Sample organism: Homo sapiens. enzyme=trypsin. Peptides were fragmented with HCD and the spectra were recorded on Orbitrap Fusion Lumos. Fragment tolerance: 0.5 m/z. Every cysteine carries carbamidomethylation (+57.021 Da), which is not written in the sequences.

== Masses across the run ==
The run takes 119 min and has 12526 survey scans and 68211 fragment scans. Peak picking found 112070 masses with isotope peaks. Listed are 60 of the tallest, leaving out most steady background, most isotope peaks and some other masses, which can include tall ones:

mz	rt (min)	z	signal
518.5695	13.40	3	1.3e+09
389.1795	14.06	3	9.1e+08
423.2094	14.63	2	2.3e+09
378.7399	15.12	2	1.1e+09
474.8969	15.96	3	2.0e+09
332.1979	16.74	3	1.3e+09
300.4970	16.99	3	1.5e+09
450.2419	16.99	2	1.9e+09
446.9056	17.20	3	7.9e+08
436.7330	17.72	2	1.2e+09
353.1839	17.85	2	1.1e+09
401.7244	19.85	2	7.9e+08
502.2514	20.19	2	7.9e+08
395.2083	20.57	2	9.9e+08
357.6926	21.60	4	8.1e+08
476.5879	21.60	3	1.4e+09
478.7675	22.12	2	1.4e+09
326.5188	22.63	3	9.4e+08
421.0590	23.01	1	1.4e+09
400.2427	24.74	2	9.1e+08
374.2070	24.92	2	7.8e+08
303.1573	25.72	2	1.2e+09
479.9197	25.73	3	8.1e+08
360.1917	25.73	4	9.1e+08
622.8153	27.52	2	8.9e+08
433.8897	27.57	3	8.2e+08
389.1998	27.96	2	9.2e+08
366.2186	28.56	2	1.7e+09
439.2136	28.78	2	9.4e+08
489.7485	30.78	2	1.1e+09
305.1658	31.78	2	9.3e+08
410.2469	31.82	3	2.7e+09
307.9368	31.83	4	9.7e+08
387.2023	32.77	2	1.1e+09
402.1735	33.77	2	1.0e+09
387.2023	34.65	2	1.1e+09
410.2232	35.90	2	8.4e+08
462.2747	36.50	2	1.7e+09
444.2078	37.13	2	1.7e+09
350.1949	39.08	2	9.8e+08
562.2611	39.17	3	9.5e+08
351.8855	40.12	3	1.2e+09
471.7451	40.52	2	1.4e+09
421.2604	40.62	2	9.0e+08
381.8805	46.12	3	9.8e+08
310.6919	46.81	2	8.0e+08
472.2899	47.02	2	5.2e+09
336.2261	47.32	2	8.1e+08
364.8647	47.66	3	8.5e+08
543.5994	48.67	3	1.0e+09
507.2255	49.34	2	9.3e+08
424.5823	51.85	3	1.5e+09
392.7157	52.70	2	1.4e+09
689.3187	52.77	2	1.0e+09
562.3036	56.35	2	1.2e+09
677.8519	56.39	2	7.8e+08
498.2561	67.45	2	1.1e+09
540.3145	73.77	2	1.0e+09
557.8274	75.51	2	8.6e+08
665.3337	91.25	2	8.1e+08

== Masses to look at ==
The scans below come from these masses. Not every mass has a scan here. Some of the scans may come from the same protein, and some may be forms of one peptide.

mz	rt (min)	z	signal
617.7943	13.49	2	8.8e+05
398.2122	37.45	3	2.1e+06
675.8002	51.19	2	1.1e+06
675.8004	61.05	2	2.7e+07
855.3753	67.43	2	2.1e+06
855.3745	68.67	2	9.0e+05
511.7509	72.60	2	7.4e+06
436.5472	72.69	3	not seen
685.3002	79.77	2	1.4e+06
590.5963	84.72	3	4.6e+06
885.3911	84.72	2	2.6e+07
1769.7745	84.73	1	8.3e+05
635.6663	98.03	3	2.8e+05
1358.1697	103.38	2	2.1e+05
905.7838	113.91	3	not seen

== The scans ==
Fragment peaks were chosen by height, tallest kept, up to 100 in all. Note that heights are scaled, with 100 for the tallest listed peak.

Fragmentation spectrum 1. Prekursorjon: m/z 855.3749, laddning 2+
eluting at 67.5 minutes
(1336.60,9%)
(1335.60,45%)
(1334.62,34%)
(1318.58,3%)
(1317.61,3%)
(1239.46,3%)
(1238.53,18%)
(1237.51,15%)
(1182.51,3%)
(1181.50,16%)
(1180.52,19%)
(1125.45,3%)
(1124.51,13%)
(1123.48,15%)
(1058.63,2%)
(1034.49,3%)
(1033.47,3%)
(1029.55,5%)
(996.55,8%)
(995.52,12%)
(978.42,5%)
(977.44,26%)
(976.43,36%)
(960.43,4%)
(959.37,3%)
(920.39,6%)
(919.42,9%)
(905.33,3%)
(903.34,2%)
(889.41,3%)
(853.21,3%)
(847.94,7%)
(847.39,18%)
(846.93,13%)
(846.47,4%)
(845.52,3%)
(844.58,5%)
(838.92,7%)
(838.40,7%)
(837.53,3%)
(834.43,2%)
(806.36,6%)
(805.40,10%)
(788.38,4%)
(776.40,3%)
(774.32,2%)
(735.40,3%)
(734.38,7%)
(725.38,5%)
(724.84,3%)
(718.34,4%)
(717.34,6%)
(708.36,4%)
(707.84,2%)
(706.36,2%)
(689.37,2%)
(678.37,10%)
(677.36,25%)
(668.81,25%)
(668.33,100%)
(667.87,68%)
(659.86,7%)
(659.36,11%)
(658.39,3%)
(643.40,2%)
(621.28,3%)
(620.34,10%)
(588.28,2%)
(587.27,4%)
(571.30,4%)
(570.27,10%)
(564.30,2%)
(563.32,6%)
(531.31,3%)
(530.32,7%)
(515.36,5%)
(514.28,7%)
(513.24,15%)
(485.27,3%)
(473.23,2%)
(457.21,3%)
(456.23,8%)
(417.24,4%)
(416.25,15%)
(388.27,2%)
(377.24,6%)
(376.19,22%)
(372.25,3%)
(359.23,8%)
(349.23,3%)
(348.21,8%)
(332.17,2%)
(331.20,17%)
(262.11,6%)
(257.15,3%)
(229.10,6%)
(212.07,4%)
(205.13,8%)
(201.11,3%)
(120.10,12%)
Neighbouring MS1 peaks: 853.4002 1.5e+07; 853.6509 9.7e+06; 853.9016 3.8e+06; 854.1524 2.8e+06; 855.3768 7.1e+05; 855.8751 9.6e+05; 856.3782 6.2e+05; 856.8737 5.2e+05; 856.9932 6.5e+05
Labelled peaks: 205.13 b2, 348.21 a4, 359.23 y3, 376.19 b4, 377.24 b4 13C, 416.25 y4, 417.24 y4 13C, 456.23 b5-NH3, 457.21 b5-NH3 13C, 473.23 b5, 513.24 b6-NH3, 514.28 b6-NH3 13C, 530.32 b6, 531.31 b6 13C, 563.32 y5, 564.30 y5 13C, 570.27 b7-NH3, 571.30 b7-NH3 13C, 587.27 b7, 620.34 y6, 621.28 y6 13C, 667.87 y14++, 677.36 y7, 678.37 y7 13C, 706.36 a8, 717.34 b8-NH3, 734.38 b8, 735.40 b8 13C, 774.32 b9-NH3, 788.38 y8-NH3, 805.40 y8, 806.36 y8 13C, 905.33 b10, 919.42 y9, 920.39 y9 13C, 959.37 y10-NH3, 976.43 y10, 977.44 y10 13C, 1033.47 b11, 1123.48 y11, 1124.51 y11 13C, 1180.52 y12, 1181.50 y12 13C, 1237.51 y13, 1317.61 y14-NH3, 1318.58 y14-NH3 13C, 1334.62 y14
Best match: FGGNPGGFGNQGGFGN[Ammonia-loss]SR - moderate, 70%; else none of these - very low, 30%

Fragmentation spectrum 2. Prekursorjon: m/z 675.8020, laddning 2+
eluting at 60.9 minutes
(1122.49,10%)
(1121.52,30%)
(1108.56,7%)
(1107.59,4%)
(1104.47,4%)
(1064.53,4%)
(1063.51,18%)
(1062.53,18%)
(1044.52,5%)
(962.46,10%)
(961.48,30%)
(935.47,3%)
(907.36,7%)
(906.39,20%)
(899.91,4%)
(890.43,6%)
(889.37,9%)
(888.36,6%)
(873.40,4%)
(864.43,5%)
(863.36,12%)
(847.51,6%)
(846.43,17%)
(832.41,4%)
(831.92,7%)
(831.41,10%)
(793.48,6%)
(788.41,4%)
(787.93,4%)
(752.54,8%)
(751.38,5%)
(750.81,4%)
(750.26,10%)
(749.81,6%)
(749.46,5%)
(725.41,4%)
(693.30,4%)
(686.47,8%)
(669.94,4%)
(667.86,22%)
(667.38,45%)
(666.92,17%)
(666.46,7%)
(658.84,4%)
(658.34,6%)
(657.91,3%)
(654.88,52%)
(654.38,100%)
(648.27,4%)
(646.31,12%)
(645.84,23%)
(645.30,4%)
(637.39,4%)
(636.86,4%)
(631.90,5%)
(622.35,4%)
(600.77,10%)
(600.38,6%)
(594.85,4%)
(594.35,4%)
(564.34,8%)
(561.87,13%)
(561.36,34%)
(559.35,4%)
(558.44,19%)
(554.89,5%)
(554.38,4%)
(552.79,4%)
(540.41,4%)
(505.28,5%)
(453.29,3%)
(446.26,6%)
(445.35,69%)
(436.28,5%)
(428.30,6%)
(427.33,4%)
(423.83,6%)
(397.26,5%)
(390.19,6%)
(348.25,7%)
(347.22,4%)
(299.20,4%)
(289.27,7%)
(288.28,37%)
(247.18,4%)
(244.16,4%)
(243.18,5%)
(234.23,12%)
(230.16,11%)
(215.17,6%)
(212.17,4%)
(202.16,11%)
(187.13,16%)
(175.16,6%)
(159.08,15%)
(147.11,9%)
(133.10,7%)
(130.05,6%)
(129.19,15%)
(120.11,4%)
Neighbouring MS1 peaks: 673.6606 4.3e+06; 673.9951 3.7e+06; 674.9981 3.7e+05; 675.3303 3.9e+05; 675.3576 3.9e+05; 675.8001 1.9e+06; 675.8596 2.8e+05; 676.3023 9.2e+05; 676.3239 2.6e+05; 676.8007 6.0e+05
Labelled peaks: 129.19 y1-H2O, 147.11 y1, 159.08 imm(W), 202.16 a1, 230.16 b1, 234.23 y2, 348.25 y3, 390.19 b2, 427.33 y4-H2O, 428.30 y4-NH3, 445.35 y4, 446.26 y4 13C, 505.28 b3, 540.41 y5-H2O, 558.44 y5, 559.35 y5 13C, 561.36 y9++, 666.92 p-H2O++, 686.47 y6, 846.43 y7, 847.51 y7 13C, 888.36 b6-H2O, 889.37 b6-NH3, 890.43 b6-NH3 13C, 906.39 b6, 907.36 b6 13C, 961.48 y8, 962.46 y8 13C, 1121.52 y9, 1122.49 y9 13C
Best match: [Carbamyl]-WCDCKLPNSK - high, 90%

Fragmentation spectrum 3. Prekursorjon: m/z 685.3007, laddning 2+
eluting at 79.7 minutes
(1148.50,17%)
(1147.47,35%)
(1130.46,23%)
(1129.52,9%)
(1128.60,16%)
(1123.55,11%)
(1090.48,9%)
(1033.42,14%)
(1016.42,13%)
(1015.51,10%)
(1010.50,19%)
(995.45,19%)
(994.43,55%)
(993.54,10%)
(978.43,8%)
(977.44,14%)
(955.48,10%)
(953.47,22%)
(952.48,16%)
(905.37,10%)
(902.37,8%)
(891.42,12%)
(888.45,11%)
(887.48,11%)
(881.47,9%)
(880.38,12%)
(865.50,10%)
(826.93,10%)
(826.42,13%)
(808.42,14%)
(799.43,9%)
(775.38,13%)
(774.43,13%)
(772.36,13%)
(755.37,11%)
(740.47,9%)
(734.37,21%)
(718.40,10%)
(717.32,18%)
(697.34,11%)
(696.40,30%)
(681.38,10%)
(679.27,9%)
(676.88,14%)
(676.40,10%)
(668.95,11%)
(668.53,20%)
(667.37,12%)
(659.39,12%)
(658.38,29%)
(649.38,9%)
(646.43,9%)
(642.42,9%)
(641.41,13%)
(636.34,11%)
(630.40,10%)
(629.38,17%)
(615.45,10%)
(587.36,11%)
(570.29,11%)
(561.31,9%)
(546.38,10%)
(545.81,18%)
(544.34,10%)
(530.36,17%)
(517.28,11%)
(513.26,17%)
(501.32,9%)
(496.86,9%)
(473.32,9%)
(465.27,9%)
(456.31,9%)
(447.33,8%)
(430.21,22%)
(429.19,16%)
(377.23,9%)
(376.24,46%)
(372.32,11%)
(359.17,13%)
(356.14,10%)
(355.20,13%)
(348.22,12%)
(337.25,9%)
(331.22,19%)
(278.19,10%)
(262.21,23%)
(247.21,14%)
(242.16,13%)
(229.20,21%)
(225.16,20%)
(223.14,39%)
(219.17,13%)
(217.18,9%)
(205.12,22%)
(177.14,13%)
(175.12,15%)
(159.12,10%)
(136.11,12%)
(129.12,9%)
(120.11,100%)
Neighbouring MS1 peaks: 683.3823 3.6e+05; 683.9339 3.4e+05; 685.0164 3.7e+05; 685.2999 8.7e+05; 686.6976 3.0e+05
Labelled peaks: 177.14 a2, 205.12 b2, 223.14 y2, 262.21 b3, 337.25 y4, 348.22 a4, 359.17 b4-NH3, 376.24 b4, 377.23 b4 13C, 456.31 b5-NH3, 465.27 y5, 473.32 b5, 513.26 b6-NH3, 530.36 b6, 561.31 y6-H2O, 570.29 b7-NH3, 587.36 b7, 636.34 y7, 676.40 p-H2O++, 717.32 b8-NH3, 718.40 b8-NH3 13C, 734.37 b8, 880.38 y10-NH3, 905.37 b10, 977.44 y11-NH3, 978.43 y11-NH3 13C, 994.43 y11, 995.45 y11 13C, 1015.51 b11-H2O, 1016.42 b11-NH3, 1033.42 b11, 1090.48 b12, 1130.46 b13-NH3, 1147.47 b13
Best match: FGGNPGGFGNQGGFG - very high, 99%

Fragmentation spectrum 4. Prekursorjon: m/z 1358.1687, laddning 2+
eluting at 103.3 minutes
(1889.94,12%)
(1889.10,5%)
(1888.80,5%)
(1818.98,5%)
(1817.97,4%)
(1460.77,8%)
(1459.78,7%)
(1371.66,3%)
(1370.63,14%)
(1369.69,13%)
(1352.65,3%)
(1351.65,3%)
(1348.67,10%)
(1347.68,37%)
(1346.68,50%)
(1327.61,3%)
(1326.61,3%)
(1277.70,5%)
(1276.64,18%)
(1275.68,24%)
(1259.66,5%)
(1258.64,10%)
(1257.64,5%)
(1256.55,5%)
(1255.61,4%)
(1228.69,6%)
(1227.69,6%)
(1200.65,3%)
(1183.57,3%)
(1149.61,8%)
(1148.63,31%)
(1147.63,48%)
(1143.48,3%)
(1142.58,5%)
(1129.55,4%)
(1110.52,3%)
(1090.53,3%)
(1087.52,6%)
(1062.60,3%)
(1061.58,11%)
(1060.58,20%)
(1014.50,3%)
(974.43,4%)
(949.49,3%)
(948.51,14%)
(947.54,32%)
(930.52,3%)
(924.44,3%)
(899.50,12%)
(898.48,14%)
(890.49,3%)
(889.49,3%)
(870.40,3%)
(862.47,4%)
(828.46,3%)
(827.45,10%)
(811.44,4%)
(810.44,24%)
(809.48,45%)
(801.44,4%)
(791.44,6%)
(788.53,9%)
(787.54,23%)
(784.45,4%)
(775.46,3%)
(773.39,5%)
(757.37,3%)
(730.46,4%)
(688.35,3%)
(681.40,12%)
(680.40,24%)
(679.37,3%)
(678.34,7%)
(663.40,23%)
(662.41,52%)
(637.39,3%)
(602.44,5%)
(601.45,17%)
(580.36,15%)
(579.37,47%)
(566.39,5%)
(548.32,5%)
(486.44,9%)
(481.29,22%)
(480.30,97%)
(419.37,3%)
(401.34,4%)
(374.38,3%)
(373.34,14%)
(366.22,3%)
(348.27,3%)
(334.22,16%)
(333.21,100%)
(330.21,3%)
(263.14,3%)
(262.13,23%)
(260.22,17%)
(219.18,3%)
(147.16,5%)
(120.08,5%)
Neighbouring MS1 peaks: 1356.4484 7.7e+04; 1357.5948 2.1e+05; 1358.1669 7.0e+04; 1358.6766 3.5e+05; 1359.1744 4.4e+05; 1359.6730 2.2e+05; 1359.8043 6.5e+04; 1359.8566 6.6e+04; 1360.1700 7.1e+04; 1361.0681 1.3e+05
Labelled peaks: 120.08 imm(F), 147.16 y1, 260.22 y2, 262.13 b2, 333.21 b3, 373.34 y3, 374.38 y3 13C, 480.30 b4, 481.29 b4 13C, 486.44 y4, 579.37 b5, 580.36 b5 13C, 601.45 y5, 602.44 y5 13C, 662.41 b6-H2O, 663.40 b6-H2O 13C, 680.40 b6, 681.40 b6 13C, 730.46 y6, 787.54 y7, 788.53 y7 13C, 809.48 b7-H2O, 810.44 b7-H2O 13C, 827.45 b7, 828.46 b7 13C, 898.48 b8, 930.52 y8-NH3, 947.54 y8, 948.51 y8 13C, 1060.58 y9, 1061.58 y9 13C, 1110.52 b10-H2O, 1129.55 y10-H2O, 1147.63 y10, 1148.63 y10 13C, 1227.69 y22++, 1256.55 b11, 1258.64 y11-NH3, 1259.66 y11-NH3 13C, 1275.68 y11, 1276.64 y11 13C, 1346.68 y12, 1347.68 y12 13C, 1351.65 b12-H2O, 1352.65 b12-NH3, 1369.69 b12, 1370.63 b12 13C, 1459.78 y13, 1460.77 y13 13C, 1817.97 y16, 1889.10 y17
Best match: [Carbamyl]-AFAFVTFADDQIAQSLCGEDLIIK - high, 90%

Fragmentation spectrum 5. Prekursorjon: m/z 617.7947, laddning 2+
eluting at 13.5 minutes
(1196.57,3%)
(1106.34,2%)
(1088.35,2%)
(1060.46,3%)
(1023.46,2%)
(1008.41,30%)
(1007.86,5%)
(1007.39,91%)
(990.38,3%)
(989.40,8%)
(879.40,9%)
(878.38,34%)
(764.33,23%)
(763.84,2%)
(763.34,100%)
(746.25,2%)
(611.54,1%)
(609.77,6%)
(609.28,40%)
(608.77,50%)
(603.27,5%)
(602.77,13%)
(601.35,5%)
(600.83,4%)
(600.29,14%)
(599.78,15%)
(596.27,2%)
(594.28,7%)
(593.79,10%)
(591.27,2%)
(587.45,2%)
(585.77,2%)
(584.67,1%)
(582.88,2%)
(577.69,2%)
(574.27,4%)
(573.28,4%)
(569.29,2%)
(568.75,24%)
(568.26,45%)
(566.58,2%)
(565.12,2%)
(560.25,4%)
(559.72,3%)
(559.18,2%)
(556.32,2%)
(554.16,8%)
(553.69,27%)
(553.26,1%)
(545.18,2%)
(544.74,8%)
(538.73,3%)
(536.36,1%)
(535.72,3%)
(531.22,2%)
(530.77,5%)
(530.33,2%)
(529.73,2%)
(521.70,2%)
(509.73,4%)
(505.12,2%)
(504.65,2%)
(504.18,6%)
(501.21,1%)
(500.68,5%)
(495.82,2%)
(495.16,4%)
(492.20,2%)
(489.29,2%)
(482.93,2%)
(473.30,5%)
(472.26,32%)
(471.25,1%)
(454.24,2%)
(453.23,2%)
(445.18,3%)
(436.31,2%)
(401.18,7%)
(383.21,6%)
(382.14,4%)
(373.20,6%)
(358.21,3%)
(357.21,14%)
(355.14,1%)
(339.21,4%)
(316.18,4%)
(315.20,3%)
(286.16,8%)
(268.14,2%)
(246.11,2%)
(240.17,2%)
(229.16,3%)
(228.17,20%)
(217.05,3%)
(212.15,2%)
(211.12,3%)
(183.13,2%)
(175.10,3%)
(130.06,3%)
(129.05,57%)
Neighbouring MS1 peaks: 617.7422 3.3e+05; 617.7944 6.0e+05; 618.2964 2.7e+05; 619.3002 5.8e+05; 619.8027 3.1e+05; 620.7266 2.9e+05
Labelled peaks: 175.10 y1, 211.12 b2-NH3, 228.17 b2, 246.11 y2, 339.21 b3-H2O, 357.21 b3 or y3-NH3, 472.26 y4-NH3, 473.30 y4-NH3 13C, 489.29 y4, 504.18 y8++, 568.26 y9++, 608.77 p-H2O++, 764.33 y6, 878.38 y7, 879.40 y7 13C, 989.40 b8, 1007.39 y8, 1060.46 b9
Best match: VQENQM[Oxidation]DKAR - very high, 99%

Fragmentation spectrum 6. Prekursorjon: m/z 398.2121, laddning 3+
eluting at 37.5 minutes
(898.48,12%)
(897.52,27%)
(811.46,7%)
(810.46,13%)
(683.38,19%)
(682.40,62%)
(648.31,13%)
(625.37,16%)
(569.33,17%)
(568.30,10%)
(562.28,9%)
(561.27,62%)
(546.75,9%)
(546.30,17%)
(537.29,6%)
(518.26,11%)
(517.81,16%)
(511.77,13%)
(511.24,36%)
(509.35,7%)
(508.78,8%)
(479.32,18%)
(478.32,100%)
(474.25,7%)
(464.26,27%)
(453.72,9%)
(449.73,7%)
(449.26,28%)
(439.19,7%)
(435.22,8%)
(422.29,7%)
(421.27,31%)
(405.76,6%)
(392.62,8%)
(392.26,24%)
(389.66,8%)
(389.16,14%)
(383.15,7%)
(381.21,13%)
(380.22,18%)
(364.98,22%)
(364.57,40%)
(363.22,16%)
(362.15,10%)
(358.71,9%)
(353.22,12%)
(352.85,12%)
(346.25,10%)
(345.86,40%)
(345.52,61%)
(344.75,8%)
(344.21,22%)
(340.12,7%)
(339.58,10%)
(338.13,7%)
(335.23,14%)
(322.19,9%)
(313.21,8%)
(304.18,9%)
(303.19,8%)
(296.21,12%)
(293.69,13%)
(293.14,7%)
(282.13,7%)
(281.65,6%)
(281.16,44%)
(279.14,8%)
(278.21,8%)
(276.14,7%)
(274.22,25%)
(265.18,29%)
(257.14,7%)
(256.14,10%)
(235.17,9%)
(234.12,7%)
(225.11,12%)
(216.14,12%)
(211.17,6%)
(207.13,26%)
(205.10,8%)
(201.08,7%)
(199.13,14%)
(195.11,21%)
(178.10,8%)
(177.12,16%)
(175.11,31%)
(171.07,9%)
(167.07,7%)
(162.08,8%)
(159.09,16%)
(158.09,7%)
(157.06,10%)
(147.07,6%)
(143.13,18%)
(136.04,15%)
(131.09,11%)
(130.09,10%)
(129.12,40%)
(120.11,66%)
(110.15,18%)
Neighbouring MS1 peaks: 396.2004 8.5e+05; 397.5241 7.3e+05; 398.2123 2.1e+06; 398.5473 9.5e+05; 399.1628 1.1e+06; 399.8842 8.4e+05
Labelled peaks: 110.15 imm(H), 120.11 imm(F), 131.09 a2, 159.09 b2, 175.11 y1, 211.17 y3++, 256.14 b5++ or y2-H2O, 274.22 y2, 296.21 b3, 313.21 y5++, 345.52 y9+++, 364.57 y10+++, 383.15 b4, 392.26 p-H2O+++, 405.76 y7++, 421.27 y3, 422.29 y3 13C, 449.26 y8++, 478.32 y4, 479.32 y4 13C, 511.24 b5, 517.81 y9++, 537.29 y10-H2O++, 546.30 y10++, 568.30 b6, 625.37 y5, 682.40 y6, 683.38 y6 13C, 810.46 y7, 811.46 y7 13C, 897.52 y8, 898.48 y8 13C
Best match: TGHSKGFGFVR - very high, 99%

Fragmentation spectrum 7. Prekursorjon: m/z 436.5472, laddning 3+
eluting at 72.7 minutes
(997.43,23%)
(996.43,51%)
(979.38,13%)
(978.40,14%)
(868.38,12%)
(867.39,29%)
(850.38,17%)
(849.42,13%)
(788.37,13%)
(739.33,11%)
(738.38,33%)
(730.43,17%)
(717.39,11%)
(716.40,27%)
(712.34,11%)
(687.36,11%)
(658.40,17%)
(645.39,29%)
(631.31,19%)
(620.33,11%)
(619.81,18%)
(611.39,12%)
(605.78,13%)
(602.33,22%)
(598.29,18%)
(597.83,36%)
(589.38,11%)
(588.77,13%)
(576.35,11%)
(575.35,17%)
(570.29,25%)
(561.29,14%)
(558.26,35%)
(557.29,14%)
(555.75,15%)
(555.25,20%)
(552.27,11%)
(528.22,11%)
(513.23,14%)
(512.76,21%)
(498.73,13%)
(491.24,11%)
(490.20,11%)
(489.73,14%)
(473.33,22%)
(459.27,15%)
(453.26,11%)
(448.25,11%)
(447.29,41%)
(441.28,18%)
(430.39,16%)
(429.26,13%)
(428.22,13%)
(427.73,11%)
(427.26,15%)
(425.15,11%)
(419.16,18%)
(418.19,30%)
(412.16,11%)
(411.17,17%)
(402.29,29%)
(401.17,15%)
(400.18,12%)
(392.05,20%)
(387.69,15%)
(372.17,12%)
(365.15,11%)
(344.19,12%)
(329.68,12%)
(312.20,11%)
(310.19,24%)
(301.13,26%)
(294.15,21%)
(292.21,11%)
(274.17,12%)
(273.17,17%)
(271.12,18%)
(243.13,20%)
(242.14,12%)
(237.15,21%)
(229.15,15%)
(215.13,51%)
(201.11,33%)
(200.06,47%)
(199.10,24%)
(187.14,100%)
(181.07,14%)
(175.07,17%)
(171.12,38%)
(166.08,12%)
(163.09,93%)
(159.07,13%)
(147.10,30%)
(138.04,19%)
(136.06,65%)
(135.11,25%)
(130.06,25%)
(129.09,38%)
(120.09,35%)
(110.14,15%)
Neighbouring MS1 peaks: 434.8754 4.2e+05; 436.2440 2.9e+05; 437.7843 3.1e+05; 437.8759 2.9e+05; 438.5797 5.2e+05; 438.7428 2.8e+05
Labelled peaks: 110.14 imm(H), 129.09 y1-H2O, 136.06 imm(Y), 147.10 y1, 171.12 a2, 181.07 b2-H2O, 199.10 b2, 292.21 y2-H2O, 294.15 b3-H2O, 310.19 y2, 312.20 b3, 429.26 y3-H2O, 441.28 b4, 447.29 y3, 448.25 y3 13C, 498.73 y7++, 555.25 y8++, 557.29 y4-H2O, 558.26 y4-NH3, 570.29 b5, 575.35 y4, 605.78 y9++, 738.38 y5, 739.33 y5 13C, 867.39 y6, 868.38 y6 13C, 996.43 y7, 997.43 y7 13C
Best match: PTLEEYQHYK - very high, 99%

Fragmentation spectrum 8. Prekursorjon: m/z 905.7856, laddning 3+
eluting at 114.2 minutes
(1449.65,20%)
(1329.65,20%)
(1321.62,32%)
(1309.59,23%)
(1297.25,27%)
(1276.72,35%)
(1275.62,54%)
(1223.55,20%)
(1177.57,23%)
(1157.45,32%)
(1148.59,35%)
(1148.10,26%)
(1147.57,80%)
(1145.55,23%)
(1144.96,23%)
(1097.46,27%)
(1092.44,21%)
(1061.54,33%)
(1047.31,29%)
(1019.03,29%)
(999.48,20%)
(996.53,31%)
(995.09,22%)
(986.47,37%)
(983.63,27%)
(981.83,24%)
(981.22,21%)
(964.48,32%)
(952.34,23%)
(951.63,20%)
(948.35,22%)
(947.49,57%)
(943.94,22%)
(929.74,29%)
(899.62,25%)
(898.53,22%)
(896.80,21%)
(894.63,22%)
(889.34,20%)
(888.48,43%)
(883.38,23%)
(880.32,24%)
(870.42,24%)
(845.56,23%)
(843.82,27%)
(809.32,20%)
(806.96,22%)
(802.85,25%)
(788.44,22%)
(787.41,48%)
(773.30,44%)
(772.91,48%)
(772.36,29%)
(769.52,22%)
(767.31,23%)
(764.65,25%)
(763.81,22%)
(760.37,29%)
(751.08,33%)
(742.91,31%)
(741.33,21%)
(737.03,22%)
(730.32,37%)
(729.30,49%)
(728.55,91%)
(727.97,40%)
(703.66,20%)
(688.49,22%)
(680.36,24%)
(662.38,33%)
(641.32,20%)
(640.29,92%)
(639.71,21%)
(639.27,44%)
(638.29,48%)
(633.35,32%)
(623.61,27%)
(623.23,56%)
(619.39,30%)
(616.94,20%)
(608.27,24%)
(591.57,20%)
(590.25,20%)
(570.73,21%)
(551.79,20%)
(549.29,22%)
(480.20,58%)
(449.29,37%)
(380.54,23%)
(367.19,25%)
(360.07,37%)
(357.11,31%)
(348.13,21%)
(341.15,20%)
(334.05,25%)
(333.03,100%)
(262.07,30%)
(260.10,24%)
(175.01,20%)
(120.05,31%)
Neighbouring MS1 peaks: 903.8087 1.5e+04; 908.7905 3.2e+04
Labelled peaks: 120.05 imm(F), 260.10 y2, 262.07 b2, 333.03 b3, 480.20 b4, 638.29 y11++, 680.36 b6, 787.41 y7, 788.44 y7 13C, 809.32 b7-H2O, 870.42 a8, 880.32 b8-H2O, 898.53 b8, 947.49 y8, 948.35 y8 13C, 1147.57 y10, 1275.62 y11, 1276.72 y11 13C, 1329.65 y12-NH3
Best match: [Carbamyl]-AFAFVTFADDQIAQSLCGEDLIIK - low, 40%; else none of these - low, 60%

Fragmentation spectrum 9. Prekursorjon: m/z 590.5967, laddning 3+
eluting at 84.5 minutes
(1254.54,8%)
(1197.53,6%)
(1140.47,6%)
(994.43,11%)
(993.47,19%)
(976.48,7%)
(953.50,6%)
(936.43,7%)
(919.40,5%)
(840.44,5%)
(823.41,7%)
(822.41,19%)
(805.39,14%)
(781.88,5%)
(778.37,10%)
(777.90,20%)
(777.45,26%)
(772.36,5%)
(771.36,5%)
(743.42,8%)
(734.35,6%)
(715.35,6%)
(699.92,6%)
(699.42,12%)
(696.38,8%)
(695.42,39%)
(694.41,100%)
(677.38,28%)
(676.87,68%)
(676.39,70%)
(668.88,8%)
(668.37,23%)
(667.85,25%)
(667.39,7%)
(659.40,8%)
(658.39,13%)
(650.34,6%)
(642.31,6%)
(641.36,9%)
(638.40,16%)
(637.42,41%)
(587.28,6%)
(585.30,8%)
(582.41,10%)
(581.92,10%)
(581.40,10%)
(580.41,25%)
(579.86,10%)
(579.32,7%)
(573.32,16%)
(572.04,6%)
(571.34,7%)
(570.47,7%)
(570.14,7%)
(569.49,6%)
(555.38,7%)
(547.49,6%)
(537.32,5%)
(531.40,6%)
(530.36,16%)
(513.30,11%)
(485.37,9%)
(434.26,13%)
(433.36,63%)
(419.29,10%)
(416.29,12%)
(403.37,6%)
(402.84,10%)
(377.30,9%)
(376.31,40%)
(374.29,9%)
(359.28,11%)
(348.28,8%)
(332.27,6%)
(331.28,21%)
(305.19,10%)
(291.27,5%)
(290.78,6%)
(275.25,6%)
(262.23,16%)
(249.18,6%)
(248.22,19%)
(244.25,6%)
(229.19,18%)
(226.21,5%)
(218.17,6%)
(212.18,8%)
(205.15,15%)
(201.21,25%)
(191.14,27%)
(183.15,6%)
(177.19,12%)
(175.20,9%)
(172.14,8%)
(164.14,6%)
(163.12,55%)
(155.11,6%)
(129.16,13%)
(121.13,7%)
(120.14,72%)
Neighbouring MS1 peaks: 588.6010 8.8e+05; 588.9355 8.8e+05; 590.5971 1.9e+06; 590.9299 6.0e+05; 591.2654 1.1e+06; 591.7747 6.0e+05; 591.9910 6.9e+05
Labelled peaks: 120.14 imm(F), 163.12 a1, 175.20 y1, 191.14 b1, 244.25 y2-H2O, 248.22 b2, 262.23 y2, 290.78 y5++, 305.19 b3, 359.28 y3-NH3, 376.31 y3, 377.30 y3 13C, 416.29 y4-NH3, 419.29 b4, 433.36 y4, 434.26 y4 13C, 555.38 b6-H2O, 573.32 b6, 580.41 y5, 581.40 y5 13C, 637.42 y6, 638.40 y6 13C, 676.39 y14++, 694.41 y7, 695.42 y7 13C, 777.45 b8, 822.41 y8, 823.41 y8 13C, 936.43 y9, 976.48 y10-NH3, 993.47 y10, 994.43 y10 13C, 1197.53 y12, 1254.54 y13
Best match: [Carbamyl]-FGGNPGGFGNQGGFGNSR - high, 85%; else none of these - very low, 15%

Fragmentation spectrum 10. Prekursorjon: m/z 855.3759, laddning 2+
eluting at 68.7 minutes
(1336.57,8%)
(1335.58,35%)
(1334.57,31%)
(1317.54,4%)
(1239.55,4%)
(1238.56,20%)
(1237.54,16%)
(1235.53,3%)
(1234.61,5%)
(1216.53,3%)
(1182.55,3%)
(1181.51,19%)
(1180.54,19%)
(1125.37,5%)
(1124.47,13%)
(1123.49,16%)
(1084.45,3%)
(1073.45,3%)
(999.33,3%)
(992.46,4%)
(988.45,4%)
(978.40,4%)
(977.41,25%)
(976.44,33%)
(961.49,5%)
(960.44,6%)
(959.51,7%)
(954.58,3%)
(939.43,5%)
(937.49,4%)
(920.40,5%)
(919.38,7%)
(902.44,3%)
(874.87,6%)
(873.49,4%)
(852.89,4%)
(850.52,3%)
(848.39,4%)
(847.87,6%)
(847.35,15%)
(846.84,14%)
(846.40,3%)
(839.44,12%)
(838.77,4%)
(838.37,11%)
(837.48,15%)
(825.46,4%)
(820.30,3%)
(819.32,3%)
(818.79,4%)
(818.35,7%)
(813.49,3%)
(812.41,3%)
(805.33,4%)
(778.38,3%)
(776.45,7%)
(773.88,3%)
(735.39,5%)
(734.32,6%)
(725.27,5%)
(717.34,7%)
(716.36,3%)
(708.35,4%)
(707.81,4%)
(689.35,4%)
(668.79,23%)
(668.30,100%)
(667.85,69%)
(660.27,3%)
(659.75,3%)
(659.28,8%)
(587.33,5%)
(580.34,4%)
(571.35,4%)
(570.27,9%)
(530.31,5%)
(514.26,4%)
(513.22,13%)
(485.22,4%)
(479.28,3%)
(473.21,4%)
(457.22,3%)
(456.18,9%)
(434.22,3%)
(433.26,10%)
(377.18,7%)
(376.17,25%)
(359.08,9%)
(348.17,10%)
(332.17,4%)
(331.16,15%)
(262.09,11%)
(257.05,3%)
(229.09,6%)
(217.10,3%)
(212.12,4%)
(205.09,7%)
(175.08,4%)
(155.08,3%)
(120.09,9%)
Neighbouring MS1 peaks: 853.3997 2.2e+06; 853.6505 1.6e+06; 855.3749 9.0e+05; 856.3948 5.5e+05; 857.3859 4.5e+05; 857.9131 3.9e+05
Labelled peaks: 175.08 y1, 205.09 b2, 262.09 b3 or y2, 348.17 a4, 359.08 b4-NH3 or y3-NH3, 376.17 b4 or y3, 433.26 y4, 434.22 y4 13C, 456.18 b5-NH3, 457.22 b5-NH3 13C, 473.21 b5, 513.22 b6-NH3, 514.26 b6-NH3 13C, 530.31 b6, 570.27 b7-NH3, 571.35 b7-NH3 13C, 580.34 y5, 587.33 b7, 668.30 y14++, 716.36 b8-H2O, 717.34 b8-NH3, 734.32 b8, 805.33 y8-NH3, 846.40 p-H2O++, 847.35 p-NH3++, 902.44 y9-NH3, 919.38 y9, 920.40 y9 13C, 976.44 y10, 977.41 y10 13C, 988.45 a11, 999.33 b11-NH3, 1073.45 b12, 1123.49 y11, 1124.47 y11 13C, 1180.54 y12, 1237.54 y13, 1334.57 y14
Best match: FGGNPGGFGN[Ammonia-loss]QGGFGNSR - low, 40%; else FGGNPGGFGNQ[Ammonia-loss]GGFGNSR - very low, 15%; else FGGNPGGFGNQGGFGN[Ammonia-loss]SR - very low, 10%; else none of these - very low, 35%
Localization is not certain.

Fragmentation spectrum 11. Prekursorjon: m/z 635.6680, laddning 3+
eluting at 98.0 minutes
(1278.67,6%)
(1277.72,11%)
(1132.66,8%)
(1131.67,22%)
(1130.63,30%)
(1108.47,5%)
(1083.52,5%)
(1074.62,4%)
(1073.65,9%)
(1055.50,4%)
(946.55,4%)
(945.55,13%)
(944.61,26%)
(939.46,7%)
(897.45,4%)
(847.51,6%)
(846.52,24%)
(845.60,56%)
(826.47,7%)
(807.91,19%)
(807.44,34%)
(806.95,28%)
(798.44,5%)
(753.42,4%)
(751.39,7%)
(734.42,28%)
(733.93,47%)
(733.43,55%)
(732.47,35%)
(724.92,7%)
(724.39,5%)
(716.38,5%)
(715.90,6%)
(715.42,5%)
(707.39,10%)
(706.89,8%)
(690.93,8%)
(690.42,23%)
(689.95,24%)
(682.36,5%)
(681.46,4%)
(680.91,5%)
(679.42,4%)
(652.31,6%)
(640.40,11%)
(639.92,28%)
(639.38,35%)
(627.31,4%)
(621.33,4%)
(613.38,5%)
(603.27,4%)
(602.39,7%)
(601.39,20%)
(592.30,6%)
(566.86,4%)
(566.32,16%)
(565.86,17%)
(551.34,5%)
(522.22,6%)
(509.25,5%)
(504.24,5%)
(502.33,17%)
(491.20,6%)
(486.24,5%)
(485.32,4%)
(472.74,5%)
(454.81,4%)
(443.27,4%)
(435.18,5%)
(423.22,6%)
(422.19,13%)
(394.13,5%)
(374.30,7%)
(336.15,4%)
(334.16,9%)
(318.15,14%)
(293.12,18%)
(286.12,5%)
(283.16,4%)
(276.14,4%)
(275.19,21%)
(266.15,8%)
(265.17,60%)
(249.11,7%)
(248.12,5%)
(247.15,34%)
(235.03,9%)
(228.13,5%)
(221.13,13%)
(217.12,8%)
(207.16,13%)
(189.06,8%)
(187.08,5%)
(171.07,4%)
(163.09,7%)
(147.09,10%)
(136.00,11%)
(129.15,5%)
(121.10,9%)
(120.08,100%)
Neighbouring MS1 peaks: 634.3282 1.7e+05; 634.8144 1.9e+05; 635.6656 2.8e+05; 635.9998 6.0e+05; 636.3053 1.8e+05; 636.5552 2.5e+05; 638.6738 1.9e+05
Labelled peaks: 120.08 imm(F), 129.15 y1-H2O, 136.00 imm(Y), 147.09 y1, 265.17 a2, 275.19 y2, 293.12 b2, 374.30 y3, 422.19 b3-H2O, 485.32 y4-NH3, 502.33 y4, 509.25 b4-H2O, 565.86 y10++, 601.39 y5, 602.39 y5 13C, 639.38 y11++, 689.95 y12++, 715.42 y6-NH3, 732.47 y6, 733.43 y13++, 807.44 y14++, 845.60 y7, 846.52 y7 13C, 944.61 y8, 945.55 y8 13C, 1073.65 y9, 1074.62 y9 13C, 1130.63 y10, 1131.67 y10 13C, 1277.72 y11, 1278.67 y11 13C
Best match: EYFSTFGEVLMVQVKK - very high, 99%

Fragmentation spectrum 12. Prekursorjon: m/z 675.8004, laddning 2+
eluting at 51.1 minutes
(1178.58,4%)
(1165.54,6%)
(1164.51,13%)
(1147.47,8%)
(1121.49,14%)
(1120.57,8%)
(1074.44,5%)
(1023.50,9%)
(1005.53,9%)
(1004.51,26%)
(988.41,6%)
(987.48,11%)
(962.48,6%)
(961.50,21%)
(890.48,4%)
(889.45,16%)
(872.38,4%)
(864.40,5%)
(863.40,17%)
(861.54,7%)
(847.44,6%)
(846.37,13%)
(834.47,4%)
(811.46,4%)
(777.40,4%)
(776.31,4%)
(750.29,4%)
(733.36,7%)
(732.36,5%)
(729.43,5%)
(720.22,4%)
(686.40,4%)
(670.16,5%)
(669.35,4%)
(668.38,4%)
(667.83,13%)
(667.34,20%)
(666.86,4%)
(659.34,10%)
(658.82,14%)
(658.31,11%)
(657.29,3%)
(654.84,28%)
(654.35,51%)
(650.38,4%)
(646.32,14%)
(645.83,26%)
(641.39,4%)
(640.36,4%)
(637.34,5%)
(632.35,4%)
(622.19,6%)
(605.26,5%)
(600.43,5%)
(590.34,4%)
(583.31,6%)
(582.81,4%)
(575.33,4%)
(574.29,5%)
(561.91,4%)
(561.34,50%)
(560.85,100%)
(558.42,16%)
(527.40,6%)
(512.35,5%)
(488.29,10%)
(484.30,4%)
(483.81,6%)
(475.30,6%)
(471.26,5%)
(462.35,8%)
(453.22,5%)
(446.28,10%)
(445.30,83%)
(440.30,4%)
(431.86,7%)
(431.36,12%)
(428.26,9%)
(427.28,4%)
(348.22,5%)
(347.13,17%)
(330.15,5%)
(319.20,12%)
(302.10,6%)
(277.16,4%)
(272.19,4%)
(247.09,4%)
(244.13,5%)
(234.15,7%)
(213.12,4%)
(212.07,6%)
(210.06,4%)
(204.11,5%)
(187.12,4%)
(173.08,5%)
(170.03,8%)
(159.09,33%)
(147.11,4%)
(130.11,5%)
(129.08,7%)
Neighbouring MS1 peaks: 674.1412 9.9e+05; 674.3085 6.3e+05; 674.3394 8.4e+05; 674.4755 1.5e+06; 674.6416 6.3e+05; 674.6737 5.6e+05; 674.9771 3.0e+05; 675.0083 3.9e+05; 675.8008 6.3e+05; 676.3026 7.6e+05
Labelled peaks: none
Best match: no peptide assigned

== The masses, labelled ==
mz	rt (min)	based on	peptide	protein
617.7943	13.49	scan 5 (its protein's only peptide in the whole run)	VQENQM[Oxidation]DKAR	CHGB (rests on one peptide)
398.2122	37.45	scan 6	TGHSKGFGFVR	TARDBP
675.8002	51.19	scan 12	unlabelled	-
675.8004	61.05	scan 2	[Carbamyl]-WCDCKLPNSK	TARDBP
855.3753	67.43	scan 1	FGGNPGGFGNQGGFGN[Ammonia-loss]SR (uncertain)	TARDBP, if the peptide is right
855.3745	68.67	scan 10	FGGNPGGFGN[Ammonia-loss]QGGFGNSR (only a guess)	TARDBP, if the peptide is right
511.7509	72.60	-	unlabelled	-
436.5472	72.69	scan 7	PTLEEYQHYK	HNRNPK
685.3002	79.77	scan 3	FGGNPGGFGNQGGFG	TARDBP
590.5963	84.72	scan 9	[Carbamyl]-FGGNPGGFGNQGGFGNSR	TARDBP
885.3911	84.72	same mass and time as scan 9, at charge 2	[Carbamyl]-FGGNPGGFGNQGGFGNSR	TARDBP
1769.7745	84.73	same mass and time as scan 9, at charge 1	[Carbamyl]-FGGNPGGFGNQGGFGNSR	TARDBP
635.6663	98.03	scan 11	EYFSTFGEVLMVQVKK	TARDBP
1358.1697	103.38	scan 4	[Carbamyl]-AFAFVTFADDQIAQSLCGEDLIIK	TARDBP
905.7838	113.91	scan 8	[Carbamyl]-AFAFVTFADDQIAQSLCGEDLIIK (only a guess)	TARDBP, if the peptide is right

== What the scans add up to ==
- Scans 2, 3, 4, 6, 9 and 11: 6 peptides of TAR DNA-binding protein 43 (TARDBP, Q13148). These scans cover residues 122-137, 141-151, 172-181, 228-251 and 276-293 of its 414 residues. Scans 1, 8 and 10 may belong here too.